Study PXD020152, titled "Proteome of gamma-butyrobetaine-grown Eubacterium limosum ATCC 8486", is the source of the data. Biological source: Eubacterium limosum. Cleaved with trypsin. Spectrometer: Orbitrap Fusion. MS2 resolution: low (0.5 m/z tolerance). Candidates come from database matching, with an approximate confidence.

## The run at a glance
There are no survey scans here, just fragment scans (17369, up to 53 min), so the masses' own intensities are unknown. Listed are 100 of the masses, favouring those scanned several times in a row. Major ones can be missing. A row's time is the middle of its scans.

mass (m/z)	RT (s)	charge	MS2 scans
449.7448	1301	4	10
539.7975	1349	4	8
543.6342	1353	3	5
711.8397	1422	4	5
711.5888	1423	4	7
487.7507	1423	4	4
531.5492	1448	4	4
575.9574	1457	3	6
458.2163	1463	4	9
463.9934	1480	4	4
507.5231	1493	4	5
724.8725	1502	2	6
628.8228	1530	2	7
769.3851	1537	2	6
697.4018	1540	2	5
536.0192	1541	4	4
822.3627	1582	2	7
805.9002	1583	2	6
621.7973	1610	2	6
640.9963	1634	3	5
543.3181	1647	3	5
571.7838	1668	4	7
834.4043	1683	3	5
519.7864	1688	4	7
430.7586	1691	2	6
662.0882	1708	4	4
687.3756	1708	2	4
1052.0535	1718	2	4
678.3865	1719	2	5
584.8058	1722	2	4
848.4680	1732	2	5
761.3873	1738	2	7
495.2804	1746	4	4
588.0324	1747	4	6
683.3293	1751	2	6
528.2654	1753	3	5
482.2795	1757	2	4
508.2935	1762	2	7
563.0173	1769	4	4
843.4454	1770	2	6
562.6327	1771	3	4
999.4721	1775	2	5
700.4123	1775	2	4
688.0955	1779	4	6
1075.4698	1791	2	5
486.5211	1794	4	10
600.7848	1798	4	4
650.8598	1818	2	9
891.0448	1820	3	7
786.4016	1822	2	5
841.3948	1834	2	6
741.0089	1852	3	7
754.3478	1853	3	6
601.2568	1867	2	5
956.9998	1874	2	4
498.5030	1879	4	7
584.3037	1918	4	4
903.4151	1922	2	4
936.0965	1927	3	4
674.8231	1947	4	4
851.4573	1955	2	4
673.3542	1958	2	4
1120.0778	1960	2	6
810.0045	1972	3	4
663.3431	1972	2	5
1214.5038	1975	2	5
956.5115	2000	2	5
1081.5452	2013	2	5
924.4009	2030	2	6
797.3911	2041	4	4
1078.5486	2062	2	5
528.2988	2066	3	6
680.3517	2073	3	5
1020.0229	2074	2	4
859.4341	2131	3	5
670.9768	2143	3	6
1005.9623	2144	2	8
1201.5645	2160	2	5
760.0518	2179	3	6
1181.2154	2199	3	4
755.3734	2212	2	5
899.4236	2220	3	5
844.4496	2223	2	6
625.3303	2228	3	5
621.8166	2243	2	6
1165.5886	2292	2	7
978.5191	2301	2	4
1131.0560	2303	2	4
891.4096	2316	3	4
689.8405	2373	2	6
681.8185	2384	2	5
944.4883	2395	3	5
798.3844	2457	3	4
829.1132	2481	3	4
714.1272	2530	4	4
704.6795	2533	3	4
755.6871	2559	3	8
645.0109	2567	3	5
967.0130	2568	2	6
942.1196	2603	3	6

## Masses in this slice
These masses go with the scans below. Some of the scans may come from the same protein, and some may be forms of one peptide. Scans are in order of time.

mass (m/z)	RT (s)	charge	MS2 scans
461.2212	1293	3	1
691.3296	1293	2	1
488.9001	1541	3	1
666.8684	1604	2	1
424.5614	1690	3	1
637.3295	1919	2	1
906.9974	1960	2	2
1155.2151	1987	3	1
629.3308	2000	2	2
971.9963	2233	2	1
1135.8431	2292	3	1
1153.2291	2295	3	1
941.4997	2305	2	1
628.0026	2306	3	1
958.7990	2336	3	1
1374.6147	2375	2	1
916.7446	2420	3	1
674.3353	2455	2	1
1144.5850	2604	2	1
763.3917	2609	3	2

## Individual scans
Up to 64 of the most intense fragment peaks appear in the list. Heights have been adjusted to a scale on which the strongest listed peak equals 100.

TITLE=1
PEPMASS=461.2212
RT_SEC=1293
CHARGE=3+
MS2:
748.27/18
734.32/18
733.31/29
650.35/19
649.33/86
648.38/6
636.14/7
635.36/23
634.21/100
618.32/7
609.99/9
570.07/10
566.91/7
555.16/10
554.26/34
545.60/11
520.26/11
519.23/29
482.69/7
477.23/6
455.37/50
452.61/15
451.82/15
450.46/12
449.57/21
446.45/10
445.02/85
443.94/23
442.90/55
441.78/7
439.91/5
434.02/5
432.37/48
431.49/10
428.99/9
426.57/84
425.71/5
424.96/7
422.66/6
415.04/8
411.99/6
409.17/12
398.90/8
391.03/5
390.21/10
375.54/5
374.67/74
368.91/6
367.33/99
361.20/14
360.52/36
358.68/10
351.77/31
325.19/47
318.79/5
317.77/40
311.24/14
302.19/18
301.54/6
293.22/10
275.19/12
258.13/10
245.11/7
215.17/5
Peptide: YKDIEVDEDQK
Posterior probability: 0.99
Explained peaks: 258.13 (y2-17); 275.19 (y2); 317.77 (y5^2); 325.19 (b5^2); 367.33 (y6^2); 374.67 (b6^2); 390.21 (y3); 432.37 (b7^2); 455.37 (parent-18^3); 519.23 (y4); 554.26 (b9^2); 609.99 (y10^2); 618.32 (b10^2); 634.21 (y5); 635.36 (y5 isotope); 649.33 (b5); 650.35 (b5 isotope); 733.31 (y6); 734.32 (y6 isotope); 748.27 (b6)

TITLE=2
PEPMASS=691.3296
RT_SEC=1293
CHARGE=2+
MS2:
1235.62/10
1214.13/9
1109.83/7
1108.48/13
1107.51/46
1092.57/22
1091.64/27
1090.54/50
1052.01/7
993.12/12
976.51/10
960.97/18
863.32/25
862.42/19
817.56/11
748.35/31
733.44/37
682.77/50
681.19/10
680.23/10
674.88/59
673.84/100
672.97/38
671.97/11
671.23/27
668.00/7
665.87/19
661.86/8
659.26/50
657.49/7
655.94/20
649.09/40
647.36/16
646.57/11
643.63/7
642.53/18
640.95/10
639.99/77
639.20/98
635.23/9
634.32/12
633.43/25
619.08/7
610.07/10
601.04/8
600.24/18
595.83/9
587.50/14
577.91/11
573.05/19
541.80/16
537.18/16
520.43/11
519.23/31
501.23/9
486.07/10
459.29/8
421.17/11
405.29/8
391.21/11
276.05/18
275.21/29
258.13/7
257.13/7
The same neutral mass as scan 1, in a different charge state and at about the same time. The peaks in common include scan 1's b6, y4, y5, y6 and y10^2.
Peptide: YKDIEVDEDQK
Posterior probability: 0.99
Explained peaks: 257.13 (y2-18); 275.21 (y2 or b2-17); 501.23 (y4-18); 519.23 (y4); 610.07 (y10^2); 634.32 (y5); 682.77 (parent-18^2); 733.44 (y6); 748.35 (b6); 862.42 (y7); 863.32 (b7); 1090.54 (y9); 1091.64 (y9 isotope); 1107.51 (b9); 1108.48 (b9 isotope); 1235.62 (b10)

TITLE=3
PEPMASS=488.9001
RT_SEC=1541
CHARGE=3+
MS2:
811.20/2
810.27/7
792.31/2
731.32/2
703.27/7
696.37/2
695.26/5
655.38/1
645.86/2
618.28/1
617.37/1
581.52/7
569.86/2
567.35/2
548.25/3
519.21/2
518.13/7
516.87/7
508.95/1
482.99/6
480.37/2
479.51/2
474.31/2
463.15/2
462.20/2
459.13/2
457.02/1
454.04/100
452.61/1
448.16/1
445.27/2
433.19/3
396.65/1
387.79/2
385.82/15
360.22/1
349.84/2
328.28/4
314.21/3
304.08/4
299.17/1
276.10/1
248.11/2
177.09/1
Peptide: RLTFHDFDEER
Posterior probability: 0.99
Explained peaks: 304.08 (y2); 328.28 (b5^2); 385.82 (b6^2); 433.19 (y3); 474.31 (y7^2); 482.99 (parent-18^3); 516.87 (b8^2); 518.13 (b4); 519.21 (b4 isotope); 548.25 (y4); 581.52 (b9^2); 695.26 (y5); 696.37 (y5 isotope); 810.27 (y6); 811.20 (y6 isotope)

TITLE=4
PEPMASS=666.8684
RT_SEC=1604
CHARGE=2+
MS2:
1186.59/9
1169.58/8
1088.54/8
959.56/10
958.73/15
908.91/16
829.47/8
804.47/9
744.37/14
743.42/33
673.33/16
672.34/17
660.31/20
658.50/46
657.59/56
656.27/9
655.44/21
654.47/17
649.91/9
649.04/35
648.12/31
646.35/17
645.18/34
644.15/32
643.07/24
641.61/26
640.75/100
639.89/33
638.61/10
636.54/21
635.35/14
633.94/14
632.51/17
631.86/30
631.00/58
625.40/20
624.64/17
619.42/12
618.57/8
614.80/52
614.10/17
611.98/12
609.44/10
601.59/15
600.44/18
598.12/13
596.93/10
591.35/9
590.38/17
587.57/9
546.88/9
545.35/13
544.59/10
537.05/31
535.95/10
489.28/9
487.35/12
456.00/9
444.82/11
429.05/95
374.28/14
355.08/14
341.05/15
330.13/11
Peptide: FLNSQAGQLGAVK
Posterior probability: 0.99
Explained peaks: 374.28 (y4); 487.35 (y5); 537.05 (y11^2); 590.38 (b5); 591.35 (b5 isotope); 657.59 (parent-18^2); 672.34 (y7); 743.42 (y8); 744.37 (y8 isotope); 829.47 (b8-17); 1169.58 (b12-17); 1186.59 (b12)

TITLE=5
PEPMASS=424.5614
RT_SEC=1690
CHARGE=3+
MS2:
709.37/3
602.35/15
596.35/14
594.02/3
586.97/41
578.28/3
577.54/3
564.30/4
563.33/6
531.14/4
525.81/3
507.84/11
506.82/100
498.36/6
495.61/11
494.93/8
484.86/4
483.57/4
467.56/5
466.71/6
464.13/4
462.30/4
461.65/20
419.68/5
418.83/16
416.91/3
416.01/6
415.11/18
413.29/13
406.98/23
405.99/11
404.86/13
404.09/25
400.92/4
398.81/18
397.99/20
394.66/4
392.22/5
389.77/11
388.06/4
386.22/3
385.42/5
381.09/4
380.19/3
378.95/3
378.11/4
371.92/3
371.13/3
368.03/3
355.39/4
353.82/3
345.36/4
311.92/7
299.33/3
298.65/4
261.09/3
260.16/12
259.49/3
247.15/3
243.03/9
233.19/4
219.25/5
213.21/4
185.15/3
Peptide: VC(cam)GFVIGNLHR
Posterior probability: 0.99
Explained peaks: 260.16 (b2); 418.83 (parent-18^3); 464.13 (b4); 506.82 (y9^2); 563.33 (b5); 586.97 (y10^2); 596.35 (y5); 709.37 (y6)

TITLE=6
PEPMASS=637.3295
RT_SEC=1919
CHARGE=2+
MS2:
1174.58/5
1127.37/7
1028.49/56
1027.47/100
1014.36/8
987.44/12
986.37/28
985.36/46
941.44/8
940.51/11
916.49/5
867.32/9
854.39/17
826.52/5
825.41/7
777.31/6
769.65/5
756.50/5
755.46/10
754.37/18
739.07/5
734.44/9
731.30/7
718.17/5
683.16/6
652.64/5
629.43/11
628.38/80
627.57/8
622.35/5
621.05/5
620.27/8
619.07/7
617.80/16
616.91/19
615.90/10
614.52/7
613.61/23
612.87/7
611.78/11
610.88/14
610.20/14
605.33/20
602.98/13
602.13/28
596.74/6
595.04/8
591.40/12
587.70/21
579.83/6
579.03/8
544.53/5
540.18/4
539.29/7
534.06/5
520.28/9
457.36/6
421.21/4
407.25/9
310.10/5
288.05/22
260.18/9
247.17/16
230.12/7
Peptide: VM(ox)SDAYALFIK
Posterior probability: 0.99
Explained peaks: 247.17 (b2); 260.18 (y2); 407.25 (y3); 421.21 (a4); 520.28 (y4 or b5); 587.70 (y10^2); 591.40 (y5); 628.38 (parent-18^2); 683.16 (b6); 754.37 (y6 or b7); 825.41 (y7); 826.52 (y7 isotope); 867.32 (b8); 940.51 (y8); 941.44 (y8 isotope); 1014.36 (b9); 1027.47 (y9); 1028.49 (y9 isotope); 1127.37 (b10); 1174.58 (y10)

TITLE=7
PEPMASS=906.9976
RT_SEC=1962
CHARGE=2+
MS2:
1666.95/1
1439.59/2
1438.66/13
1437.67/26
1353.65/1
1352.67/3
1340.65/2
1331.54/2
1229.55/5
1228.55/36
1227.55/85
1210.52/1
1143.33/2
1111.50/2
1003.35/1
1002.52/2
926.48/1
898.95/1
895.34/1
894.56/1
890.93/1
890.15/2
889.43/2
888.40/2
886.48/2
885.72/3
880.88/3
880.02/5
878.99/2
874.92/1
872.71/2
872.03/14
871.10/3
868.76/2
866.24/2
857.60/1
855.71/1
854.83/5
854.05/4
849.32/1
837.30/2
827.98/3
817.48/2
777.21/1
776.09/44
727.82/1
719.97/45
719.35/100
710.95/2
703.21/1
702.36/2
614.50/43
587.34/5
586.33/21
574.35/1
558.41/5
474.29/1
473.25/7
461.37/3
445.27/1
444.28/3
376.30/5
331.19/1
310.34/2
Peptide: VYLPIPQNADQISNIK
Posterior probability: 0.99
Explained peaks: 376.30 (b3); 444.28 (y4-17); 461.37 (y4); 473.25 (b4); 474.29 (b4 isotope); 558.41 (a5); 586.33 (b5); 587.34 (b5 isotope); 614.50 (y11^2); 719.35 (y13^2); 776.09 (y14^2); 1002.52 (y9); 1003.35 (y9 isotope); 1227.55 (y11); 1228.55 (y11 isotope); 1352.67 (b12); 1353.65 (b12 isotope); 1437.67 (y13); 1438.66 (y13 isotope)

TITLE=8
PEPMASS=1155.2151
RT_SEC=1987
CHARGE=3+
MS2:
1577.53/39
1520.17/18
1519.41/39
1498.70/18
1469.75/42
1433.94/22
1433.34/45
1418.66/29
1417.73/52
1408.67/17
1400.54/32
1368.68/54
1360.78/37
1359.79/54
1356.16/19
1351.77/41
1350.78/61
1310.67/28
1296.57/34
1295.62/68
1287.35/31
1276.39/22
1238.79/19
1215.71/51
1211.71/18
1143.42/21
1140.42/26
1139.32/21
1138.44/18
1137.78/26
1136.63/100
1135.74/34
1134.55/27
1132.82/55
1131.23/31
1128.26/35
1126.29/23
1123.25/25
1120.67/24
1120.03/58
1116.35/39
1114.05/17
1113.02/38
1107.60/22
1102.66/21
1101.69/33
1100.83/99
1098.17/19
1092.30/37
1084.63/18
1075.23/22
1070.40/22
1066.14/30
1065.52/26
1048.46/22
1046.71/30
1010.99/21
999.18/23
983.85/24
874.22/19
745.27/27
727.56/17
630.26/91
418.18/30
Peptide: TPLDTAFQC(cam)GTAAYTERPDAPTALAVDPDGSVR
Posterior probability: 0.90
Explained peaks: 418.18 (y4); 630.26 (y6); 745.27 (y7); 983.85 (y19^2); 1048.46 (b19^2); 1065.52 (y20^2); 1075.23 (b20-18^2); 1100.83 (y21^2); 1132.82 (b21^2); 1136.63 (y22^2); 1215.71 (y24^2); 1295.62 (y25^2); 1310.67 (b25^2); 1359.79 (y26^2); 1368.68 (y14); 1408.67 (b27-18^2); 1417.73 (b27^2); 1433.34 (y27^2); 1519.41 (y29^2)

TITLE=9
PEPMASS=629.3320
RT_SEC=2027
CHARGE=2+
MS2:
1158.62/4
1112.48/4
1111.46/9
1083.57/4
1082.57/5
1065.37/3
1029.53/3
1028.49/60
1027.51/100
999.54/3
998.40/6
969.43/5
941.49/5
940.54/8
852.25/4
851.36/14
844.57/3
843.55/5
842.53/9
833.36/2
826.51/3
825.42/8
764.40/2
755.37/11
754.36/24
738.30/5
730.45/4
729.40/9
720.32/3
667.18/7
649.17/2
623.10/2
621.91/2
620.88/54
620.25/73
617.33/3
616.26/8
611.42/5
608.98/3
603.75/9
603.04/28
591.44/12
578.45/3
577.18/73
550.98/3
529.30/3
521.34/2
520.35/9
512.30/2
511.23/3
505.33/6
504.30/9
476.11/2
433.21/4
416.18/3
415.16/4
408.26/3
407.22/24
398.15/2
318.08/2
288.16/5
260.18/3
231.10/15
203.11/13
Compared with scan 6, the neutral mass is about 16.00 Da lighter. Shared peaks include scan 6's y2, y3, y5, y7, y8 and y9. Moved by the same mass: that scan's b2 to 231.10, b6 to 667.18, b8 to 851.36, b9 to 998.40, b10 to 1111.46.
Peptide: VMSDAYALFIK
Posterior probability: 0.99
Explained peaks: 203.11 (a2); 231.10 (b2); 260.18 (y2); 318.08 (b3); 407.22 (y3); 408.26 (y3 isotope); 415.16 (b4-18); 433.21 (b4); 504.30 (b5); 520.35 (y4); 521.34 (y4 isotope); 591.44 (y5); 620.25 (parent-18^2); 649.17 (b6-18); 667.18 (b6); 720.32 (b7-18); 738.30 (b7); 754.36 (y6); 755.37 (y6 isotope); 825.42 (y7); 826.51 (y7 isotope); 833.36 (b8-18); 851.36 (b8); 852.25 (b8 isotope); 940.54 (y8); 941.49 (y8 isotope); 998.40 (b9); 999.54 (b9 isotope); 1027.51 (y9); 1028.49 (y9 isotope); 1111.46 (b10); 1112.48 (b10 isotope); 1158.62 (y10)

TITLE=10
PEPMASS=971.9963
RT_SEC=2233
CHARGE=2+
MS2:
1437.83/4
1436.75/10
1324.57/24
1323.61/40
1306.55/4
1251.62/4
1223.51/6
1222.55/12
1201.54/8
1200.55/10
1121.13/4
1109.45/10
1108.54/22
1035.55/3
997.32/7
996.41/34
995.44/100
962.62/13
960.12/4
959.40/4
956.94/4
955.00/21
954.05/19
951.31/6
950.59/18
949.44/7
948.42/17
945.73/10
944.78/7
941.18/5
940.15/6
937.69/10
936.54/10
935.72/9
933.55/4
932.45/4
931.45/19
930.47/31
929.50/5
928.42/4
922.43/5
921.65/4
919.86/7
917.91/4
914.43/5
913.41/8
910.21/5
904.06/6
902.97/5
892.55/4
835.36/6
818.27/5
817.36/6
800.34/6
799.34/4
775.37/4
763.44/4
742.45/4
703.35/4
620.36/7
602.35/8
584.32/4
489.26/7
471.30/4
Peptide: EYLTITNIPDYMATGLK
Posterior probability: 0.90
Explained peaks: 471.30 (y5-18); 602.35 (b5-18 or y6-18); 703.35 (b6-18); 817.36 (b7-18); 835.36 (b7); 930.47 (b8-18); 948.42 (b8); 949.44 (b8 isotope); 995.44 (y9); 996.41 (y9 isotope); 1108.54 (y10); 1109.45 (y10 isotope); 1222.55 (y11); 1223.51 (y11 isotope); 1323.61 (y12); 1324.57 (y12 isotope); 1436.75 (y13); 1437.83 (y13 isotope)

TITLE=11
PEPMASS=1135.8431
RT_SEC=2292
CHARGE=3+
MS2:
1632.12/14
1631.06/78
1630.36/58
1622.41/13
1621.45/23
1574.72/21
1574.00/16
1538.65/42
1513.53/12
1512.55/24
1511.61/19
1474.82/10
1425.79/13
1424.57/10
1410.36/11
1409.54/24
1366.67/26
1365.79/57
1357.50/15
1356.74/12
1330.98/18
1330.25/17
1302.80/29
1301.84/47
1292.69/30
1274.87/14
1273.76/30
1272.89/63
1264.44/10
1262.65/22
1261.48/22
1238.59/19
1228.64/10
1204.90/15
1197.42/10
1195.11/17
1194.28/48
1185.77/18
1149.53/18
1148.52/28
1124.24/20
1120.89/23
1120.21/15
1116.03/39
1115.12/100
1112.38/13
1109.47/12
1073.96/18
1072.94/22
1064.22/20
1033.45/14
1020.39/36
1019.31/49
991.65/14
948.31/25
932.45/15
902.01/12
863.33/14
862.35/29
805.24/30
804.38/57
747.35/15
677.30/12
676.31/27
Peptide: DVAEDKGFPDDGSADDFISYIESQGASEEALK
Posterior probability: 0.90
Explained peaks: 676.31 (y6); 677.30 (y6 isotope); 747.35 (y7); 804.38 (y8); 805.24 (y8 isotope); 862.35 (b8); 863.33 (b8 isotope); 932.45 (y9); 948.31 (b18^2); 991.65 (b19^2); 1019.31 (y10); 1020.39 (y10 isotope); 1072.94 (b20^2); 1109.47 (y21^2); 1148.52 (y11); 1149.53 (y11 isotope); 1194.28 (b22^2); 1228.64 (b23-18^2); 1261.48 (y12); 1262.65 (y12 isotope); 1272.89 (y24^2); 1292.69 (b24-18^2); 1301.84 (b24^2); 1330.25 (b25^2); 1356.74 (b26-18^2); 1365.79 (b26^2); 1409.54 (b27^2); 1424.57 (y13); 1511.61 (y14); 1630.36 (b31^2)

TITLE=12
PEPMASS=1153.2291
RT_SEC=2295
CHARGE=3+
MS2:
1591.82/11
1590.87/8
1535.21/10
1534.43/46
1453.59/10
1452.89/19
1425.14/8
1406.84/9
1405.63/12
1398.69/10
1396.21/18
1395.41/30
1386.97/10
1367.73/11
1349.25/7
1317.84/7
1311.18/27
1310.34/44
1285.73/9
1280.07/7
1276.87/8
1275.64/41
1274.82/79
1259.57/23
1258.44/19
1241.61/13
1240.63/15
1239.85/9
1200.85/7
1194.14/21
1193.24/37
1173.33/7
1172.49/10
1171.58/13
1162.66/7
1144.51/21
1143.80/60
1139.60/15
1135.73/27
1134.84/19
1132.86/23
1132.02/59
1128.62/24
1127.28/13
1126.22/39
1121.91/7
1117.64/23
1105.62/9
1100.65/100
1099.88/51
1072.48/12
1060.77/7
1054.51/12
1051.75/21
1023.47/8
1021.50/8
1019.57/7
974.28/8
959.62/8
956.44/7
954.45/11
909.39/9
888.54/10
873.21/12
Peptide: no reliable match

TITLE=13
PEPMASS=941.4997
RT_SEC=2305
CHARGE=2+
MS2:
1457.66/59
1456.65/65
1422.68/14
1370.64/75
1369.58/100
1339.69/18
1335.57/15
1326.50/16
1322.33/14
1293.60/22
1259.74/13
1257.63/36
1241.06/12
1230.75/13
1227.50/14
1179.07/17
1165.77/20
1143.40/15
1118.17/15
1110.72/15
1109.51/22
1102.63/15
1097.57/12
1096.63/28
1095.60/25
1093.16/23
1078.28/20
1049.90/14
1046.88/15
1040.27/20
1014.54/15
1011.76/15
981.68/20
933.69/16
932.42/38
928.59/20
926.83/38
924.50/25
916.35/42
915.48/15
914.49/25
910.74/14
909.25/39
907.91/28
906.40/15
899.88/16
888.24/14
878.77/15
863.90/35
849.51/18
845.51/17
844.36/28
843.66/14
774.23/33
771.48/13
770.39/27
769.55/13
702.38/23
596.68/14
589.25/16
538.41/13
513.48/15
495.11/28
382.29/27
Peptide: LAGALSPEEAVAALEAVDR
Posterior probability: 0.98
Explained peaks: 589.25 (y5); 702.38 (y6); 844.36 (y8); 845.51 (y8 isotope); 849.51 (y17^2); 932.42 (parent-18^2); 1014.54 (y10); 1109.51 (b12); 1143.40 (y11); 1293.60 (b14); 1369.58 (y13); 1370.64 (y13 isotope); 1422.68 (b15); 1456.65 (y14); 1457.66 (y14 isotope)

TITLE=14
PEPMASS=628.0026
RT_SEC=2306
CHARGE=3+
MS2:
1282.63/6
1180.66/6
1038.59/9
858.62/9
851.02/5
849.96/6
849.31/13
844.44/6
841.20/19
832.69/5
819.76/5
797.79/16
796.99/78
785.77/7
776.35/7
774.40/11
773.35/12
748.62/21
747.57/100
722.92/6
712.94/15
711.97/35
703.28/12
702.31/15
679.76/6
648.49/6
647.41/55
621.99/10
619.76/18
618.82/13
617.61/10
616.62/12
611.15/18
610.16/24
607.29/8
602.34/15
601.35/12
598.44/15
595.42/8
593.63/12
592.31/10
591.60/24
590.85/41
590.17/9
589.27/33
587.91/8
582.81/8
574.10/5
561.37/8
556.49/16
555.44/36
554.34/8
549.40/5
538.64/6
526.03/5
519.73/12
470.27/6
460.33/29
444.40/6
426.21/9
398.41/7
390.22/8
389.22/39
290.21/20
Same neutral mass as scan 13, in a different charge state and at about the same time. Recurring here: scan 13's y5, y6, y8 and y17^2.
Peptide: LAGALSPEEAVAALEAVDR
Posterior probability: 0.99
Explained peaks: 290.21 (y2); 389.22 (y3); 390.22 (y3 isotope); 426.21 (b5); 460.33 (y4); 470.27 (b10^2); 519.73 (b11^2); 555.44 (b12^2); 589.27 (y5); 590.17 (y5 isotope); 590.85 (b13^2); 592.31 (b7-18); 621.99 (parent-18^3); 647.41 (b14^2); 702.31 (y6); 711.97 (b15^2); 747.57 (b16^2); 773.35 (y7); 776.35 (y15-18^2); 796.99 (b17^2); 844.44 (y8); 849.31 (y17^2); 1038.59 (b11); 1180.66 (b13)

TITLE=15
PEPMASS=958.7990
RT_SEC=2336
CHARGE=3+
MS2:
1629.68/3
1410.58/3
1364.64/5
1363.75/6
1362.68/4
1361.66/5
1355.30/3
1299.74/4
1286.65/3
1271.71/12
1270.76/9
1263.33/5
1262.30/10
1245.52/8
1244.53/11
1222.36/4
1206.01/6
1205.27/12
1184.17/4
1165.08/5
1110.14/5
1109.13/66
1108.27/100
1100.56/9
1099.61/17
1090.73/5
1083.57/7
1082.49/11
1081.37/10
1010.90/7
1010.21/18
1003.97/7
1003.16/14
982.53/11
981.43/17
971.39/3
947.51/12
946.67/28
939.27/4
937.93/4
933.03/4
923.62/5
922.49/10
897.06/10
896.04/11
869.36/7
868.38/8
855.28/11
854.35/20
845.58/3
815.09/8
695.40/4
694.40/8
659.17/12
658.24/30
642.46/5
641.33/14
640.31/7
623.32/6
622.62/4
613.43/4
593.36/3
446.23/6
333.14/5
Peptide: no peptide assigned

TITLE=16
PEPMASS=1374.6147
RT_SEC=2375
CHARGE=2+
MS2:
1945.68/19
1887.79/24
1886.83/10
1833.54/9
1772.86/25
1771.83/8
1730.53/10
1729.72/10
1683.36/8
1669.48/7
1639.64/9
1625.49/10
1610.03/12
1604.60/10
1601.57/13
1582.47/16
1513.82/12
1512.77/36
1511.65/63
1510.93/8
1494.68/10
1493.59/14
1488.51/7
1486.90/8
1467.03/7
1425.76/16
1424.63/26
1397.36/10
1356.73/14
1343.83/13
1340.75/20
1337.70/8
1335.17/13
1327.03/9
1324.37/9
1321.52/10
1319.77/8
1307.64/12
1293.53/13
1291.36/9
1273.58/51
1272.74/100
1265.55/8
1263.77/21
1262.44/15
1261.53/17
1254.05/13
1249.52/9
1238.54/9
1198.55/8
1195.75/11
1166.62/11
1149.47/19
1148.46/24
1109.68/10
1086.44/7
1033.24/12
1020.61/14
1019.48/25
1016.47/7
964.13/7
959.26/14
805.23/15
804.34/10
Relative to scan 11, this peptide measures about 657.29 Da lighter. The peaks in common include scan 11's y8, y10, y11, y12, y13, y14 and y24^2.
Peptide: GFPDDGSADDFISYIESQGASEEALK
Posterior probability: 0.90
Explained peaks: 804.34 (y8); 959.26 (b10-18); 1019.48 (y10); 1020.61 (y10 isotope); 1148.46 (y11); 1149.47 (y11 isotope); 1166.62 (y22^2); 1261.53 (y12); 1262.44 (y12 isotope); 1272.74 (y24^2); 1324.37 (b13); 1424.63 (y13); 1425.76 (y13 isotope); 1511.65 (y14); 1512.77 (y14 isotope); 1729.72 (b16); 1730.53 (b16 isotope); 1771.83 (y16); 1886.83 (y17)

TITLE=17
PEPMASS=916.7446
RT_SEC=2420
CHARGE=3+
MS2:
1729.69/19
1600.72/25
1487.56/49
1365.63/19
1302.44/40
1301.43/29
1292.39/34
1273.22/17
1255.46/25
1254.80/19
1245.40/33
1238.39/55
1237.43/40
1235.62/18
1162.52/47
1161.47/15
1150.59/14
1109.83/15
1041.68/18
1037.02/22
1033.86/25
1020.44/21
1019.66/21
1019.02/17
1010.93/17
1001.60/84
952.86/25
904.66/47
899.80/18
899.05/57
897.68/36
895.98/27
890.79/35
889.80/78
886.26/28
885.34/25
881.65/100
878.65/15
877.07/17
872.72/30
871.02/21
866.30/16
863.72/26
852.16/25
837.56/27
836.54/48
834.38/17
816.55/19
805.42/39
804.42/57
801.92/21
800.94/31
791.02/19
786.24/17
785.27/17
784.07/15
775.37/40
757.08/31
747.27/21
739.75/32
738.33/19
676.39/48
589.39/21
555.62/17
Against scan 11, this peptide measures about 657.30 Da lighter. The peaks in common include that scan's y6 and y8. Shifted by that mass, divided by the ion's charge: that scan's b31^2 to 1301.43 (b25^2 here).
Peptide: GFPDDGSADDFISYIESQGASEEALK
Posterior probability: 0.90
Explained peaks: 589.39 (y5); 676.39 (y6); 747.27 (b8); 800.94 (b15^2); 804.42 (y8); 834.38 (a9); 886.26 (y16^2); 1001.60 (y18^2 or b19^2); 1037.02 (y19^2 or b20^2); 1237.43 (b12); 1245.40 (b24^2); 1301.43 (b25^2); 1487.56 (b14); 1600.72 (b15); 1729.69 (b16)

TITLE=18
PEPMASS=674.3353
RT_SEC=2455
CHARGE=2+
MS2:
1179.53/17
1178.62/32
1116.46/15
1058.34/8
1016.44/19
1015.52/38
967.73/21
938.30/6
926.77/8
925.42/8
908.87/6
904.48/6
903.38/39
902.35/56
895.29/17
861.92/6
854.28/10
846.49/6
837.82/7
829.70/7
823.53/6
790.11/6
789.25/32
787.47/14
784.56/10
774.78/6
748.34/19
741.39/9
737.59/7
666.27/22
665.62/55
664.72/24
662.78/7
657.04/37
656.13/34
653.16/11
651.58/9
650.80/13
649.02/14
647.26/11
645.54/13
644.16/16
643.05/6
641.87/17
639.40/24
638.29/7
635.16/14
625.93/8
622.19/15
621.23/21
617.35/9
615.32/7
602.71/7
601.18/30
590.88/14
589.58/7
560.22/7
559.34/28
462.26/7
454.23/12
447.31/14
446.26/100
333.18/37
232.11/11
Peptide: no peptide assigned

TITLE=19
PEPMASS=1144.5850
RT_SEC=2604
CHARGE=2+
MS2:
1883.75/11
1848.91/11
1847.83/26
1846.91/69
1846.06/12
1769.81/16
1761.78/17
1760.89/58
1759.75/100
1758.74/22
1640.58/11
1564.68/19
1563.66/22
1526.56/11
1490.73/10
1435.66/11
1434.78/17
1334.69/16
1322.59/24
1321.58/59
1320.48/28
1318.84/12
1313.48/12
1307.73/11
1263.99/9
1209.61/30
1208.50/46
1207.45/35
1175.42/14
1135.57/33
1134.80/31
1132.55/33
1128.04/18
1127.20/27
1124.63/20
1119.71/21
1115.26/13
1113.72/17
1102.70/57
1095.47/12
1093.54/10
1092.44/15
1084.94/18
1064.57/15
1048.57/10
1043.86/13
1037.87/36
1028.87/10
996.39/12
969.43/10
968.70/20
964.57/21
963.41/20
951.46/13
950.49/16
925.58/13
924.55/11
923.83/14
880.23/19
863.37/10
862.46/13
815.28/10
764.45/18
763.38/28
Peptide: TIEVSPVEILDETVNEMIEK
Posterior probability: 0.90
Explained peaks: 763.38 (y6); 862.46 (y7); 950.49 (b9-18); 963.41 (y8); 968.70 (b9); 1037.87 (y18^2); 1092.44 (y9); 1093.54 (y9 isotope); 1135.57 (parent-18^2); 1207.45 (y10); 1307.73 (b12-18); 1320.48 (y11); 1758.74 (y15); 1846.06 (y16)

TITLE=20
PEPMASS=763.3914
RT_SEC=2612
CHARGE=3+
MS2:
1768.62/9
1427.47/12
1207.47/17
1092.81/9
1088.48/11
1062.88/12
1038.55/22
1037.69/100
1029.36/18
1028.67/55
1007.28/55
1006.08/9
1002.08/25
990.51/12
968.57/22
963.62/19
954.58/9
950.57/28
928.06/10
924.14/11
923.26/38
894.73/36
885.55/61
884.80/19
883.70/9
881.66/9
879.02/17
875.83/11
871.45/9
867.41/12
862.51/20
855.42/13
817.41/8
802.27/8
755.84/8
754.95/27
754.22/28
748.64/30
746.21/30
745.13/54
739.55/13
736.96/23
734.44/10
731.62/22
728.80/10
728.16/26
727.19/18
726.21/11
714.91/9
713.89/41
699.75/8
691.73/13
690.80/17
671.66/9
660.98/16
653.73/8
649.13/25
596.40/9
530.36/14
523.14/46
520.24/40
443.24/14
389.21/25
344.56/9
Same neutral mass as scan 19, in a different charge state and at about the same time. Recurring here: scan 19's b9, y7, y8, y10 and y18^2.
Peptide: TIEVSPVEILDETVNEMIEK
Posterior probability: 0.99
Explained peaks: 389.21 (y3); 443.24 (b4); 520.24 (y4); 530.36 (b5); 649.13 (y5); 660.98 (y11^2); 713.89 (b13^2); 726.21 (b7); 855.42 (b8); 862.51 (y7); 884.80 (b16^2); 923.26 (y16^2); 950.57 (b17^2 or b9-18); 963.62 (y8); 968.57 (b9); 1007.28 (b18^2); 1028.67 (y18-18^2); 1037.69 (y18^2); 1207.47 (y10)

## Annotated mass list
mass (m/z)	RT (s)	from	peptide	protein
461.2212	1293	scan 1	YKDIEVDEDQK	Transglutaminase-like domain-containing protein (A0AAC9W3Y8)
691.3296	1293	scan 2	YKDIEVDEDQK	Transglutaminase-like domain-containing protein (A0AAC9W3Y8)
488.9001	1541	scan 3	RLTFHDFDEER	Transglutaminase-like domain-containing protein (A0AAC9W3Y8)
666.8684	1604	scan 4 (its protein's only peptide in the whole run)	FLNSQAGQLGAVK	DUF1836 domain-containing protein (A0AAC9QQR7) (rests on one peptide)
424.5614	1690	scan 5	VC(cam)GFVIGNLHR	Radical SAM protein (A0AAC9QVK6)
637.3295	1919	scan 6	VM(ox)SDAYALFIK	YozE family protein (A0AAC9W4I5)
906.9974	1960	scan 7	VYLPIPQNADQISNIK	Transglutaminase-like domain-containing protein (A0AAC9W3Y8)
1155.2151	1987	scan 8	TPLDTAFQC(cam)GTAAYTERPDAPTALAVDPDGSVR	Radical SAM protein (A0AAC9QVK6)
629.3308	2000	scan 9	VMSDAYALFIK	YozE family protein (A0AAC9W4I5)
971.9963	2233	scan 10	EYLTITNIPDYMATGLK	Transglutaminase-like domain-containing protein (A0AAC9W3Y8)
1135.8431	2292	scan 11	DVAEDKGFPDDGSADDFISYIESQGASEEALK	YozE family protein (A0AAC9W4I5)
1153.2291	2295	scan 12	unknown	-
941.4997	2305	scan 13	LAGALSPEEAVAALEAVDR	Radical SAM protein (A0AAC9QVK6)
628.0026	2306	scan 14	LAGALSPEEAVAALEAVDR	Radical SAM protein (A0AAC9QVK6)
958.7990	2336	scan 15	unknown	-
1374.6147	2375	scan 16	GFPDDGSADDFISYIESQGASEEALK	YozE family protein (A0AAC9W4I5)
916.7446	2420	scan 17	GFPDDGSADDFISYIESQGASEEALK	YozE family protein (A0AAC9W4I5)
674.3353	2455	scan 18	unknown	-
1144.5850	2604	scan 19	TIEVSPVEILDETVNEMIEK	Transglutaminase-like domain-containing protein (A0AAC9W3Y8)
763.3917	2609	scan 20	TIEVSPVEILDETVNEMIEK	Transglutaminase-like domain-containing protein (A0AAC9W3Y8)

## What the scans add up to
- Scans 1, 2, 3, 7, 10, 19 and 20: 5 peptides of Transglutaminase-like domain-containing protein (B2M23_13865, A0AAC9W3Y8). These scans cover residues 119-149, 177-192, 303-319 and 435-445 of its 454 residues.
- Scans 5, 8, 13 and 14: 3 peptides of Radical SAM protein (B2M23_15350, A0AAC9QVK6). These scans cover residues 36-54 and 210-253 of its 313 residues.
- Scans 6, 9, 11, 16 and 17: 3 peptides of YozE family protein (B2M23_17465, A0AAC9W4I5). These scans cover residues 28-70 of its 73 residues.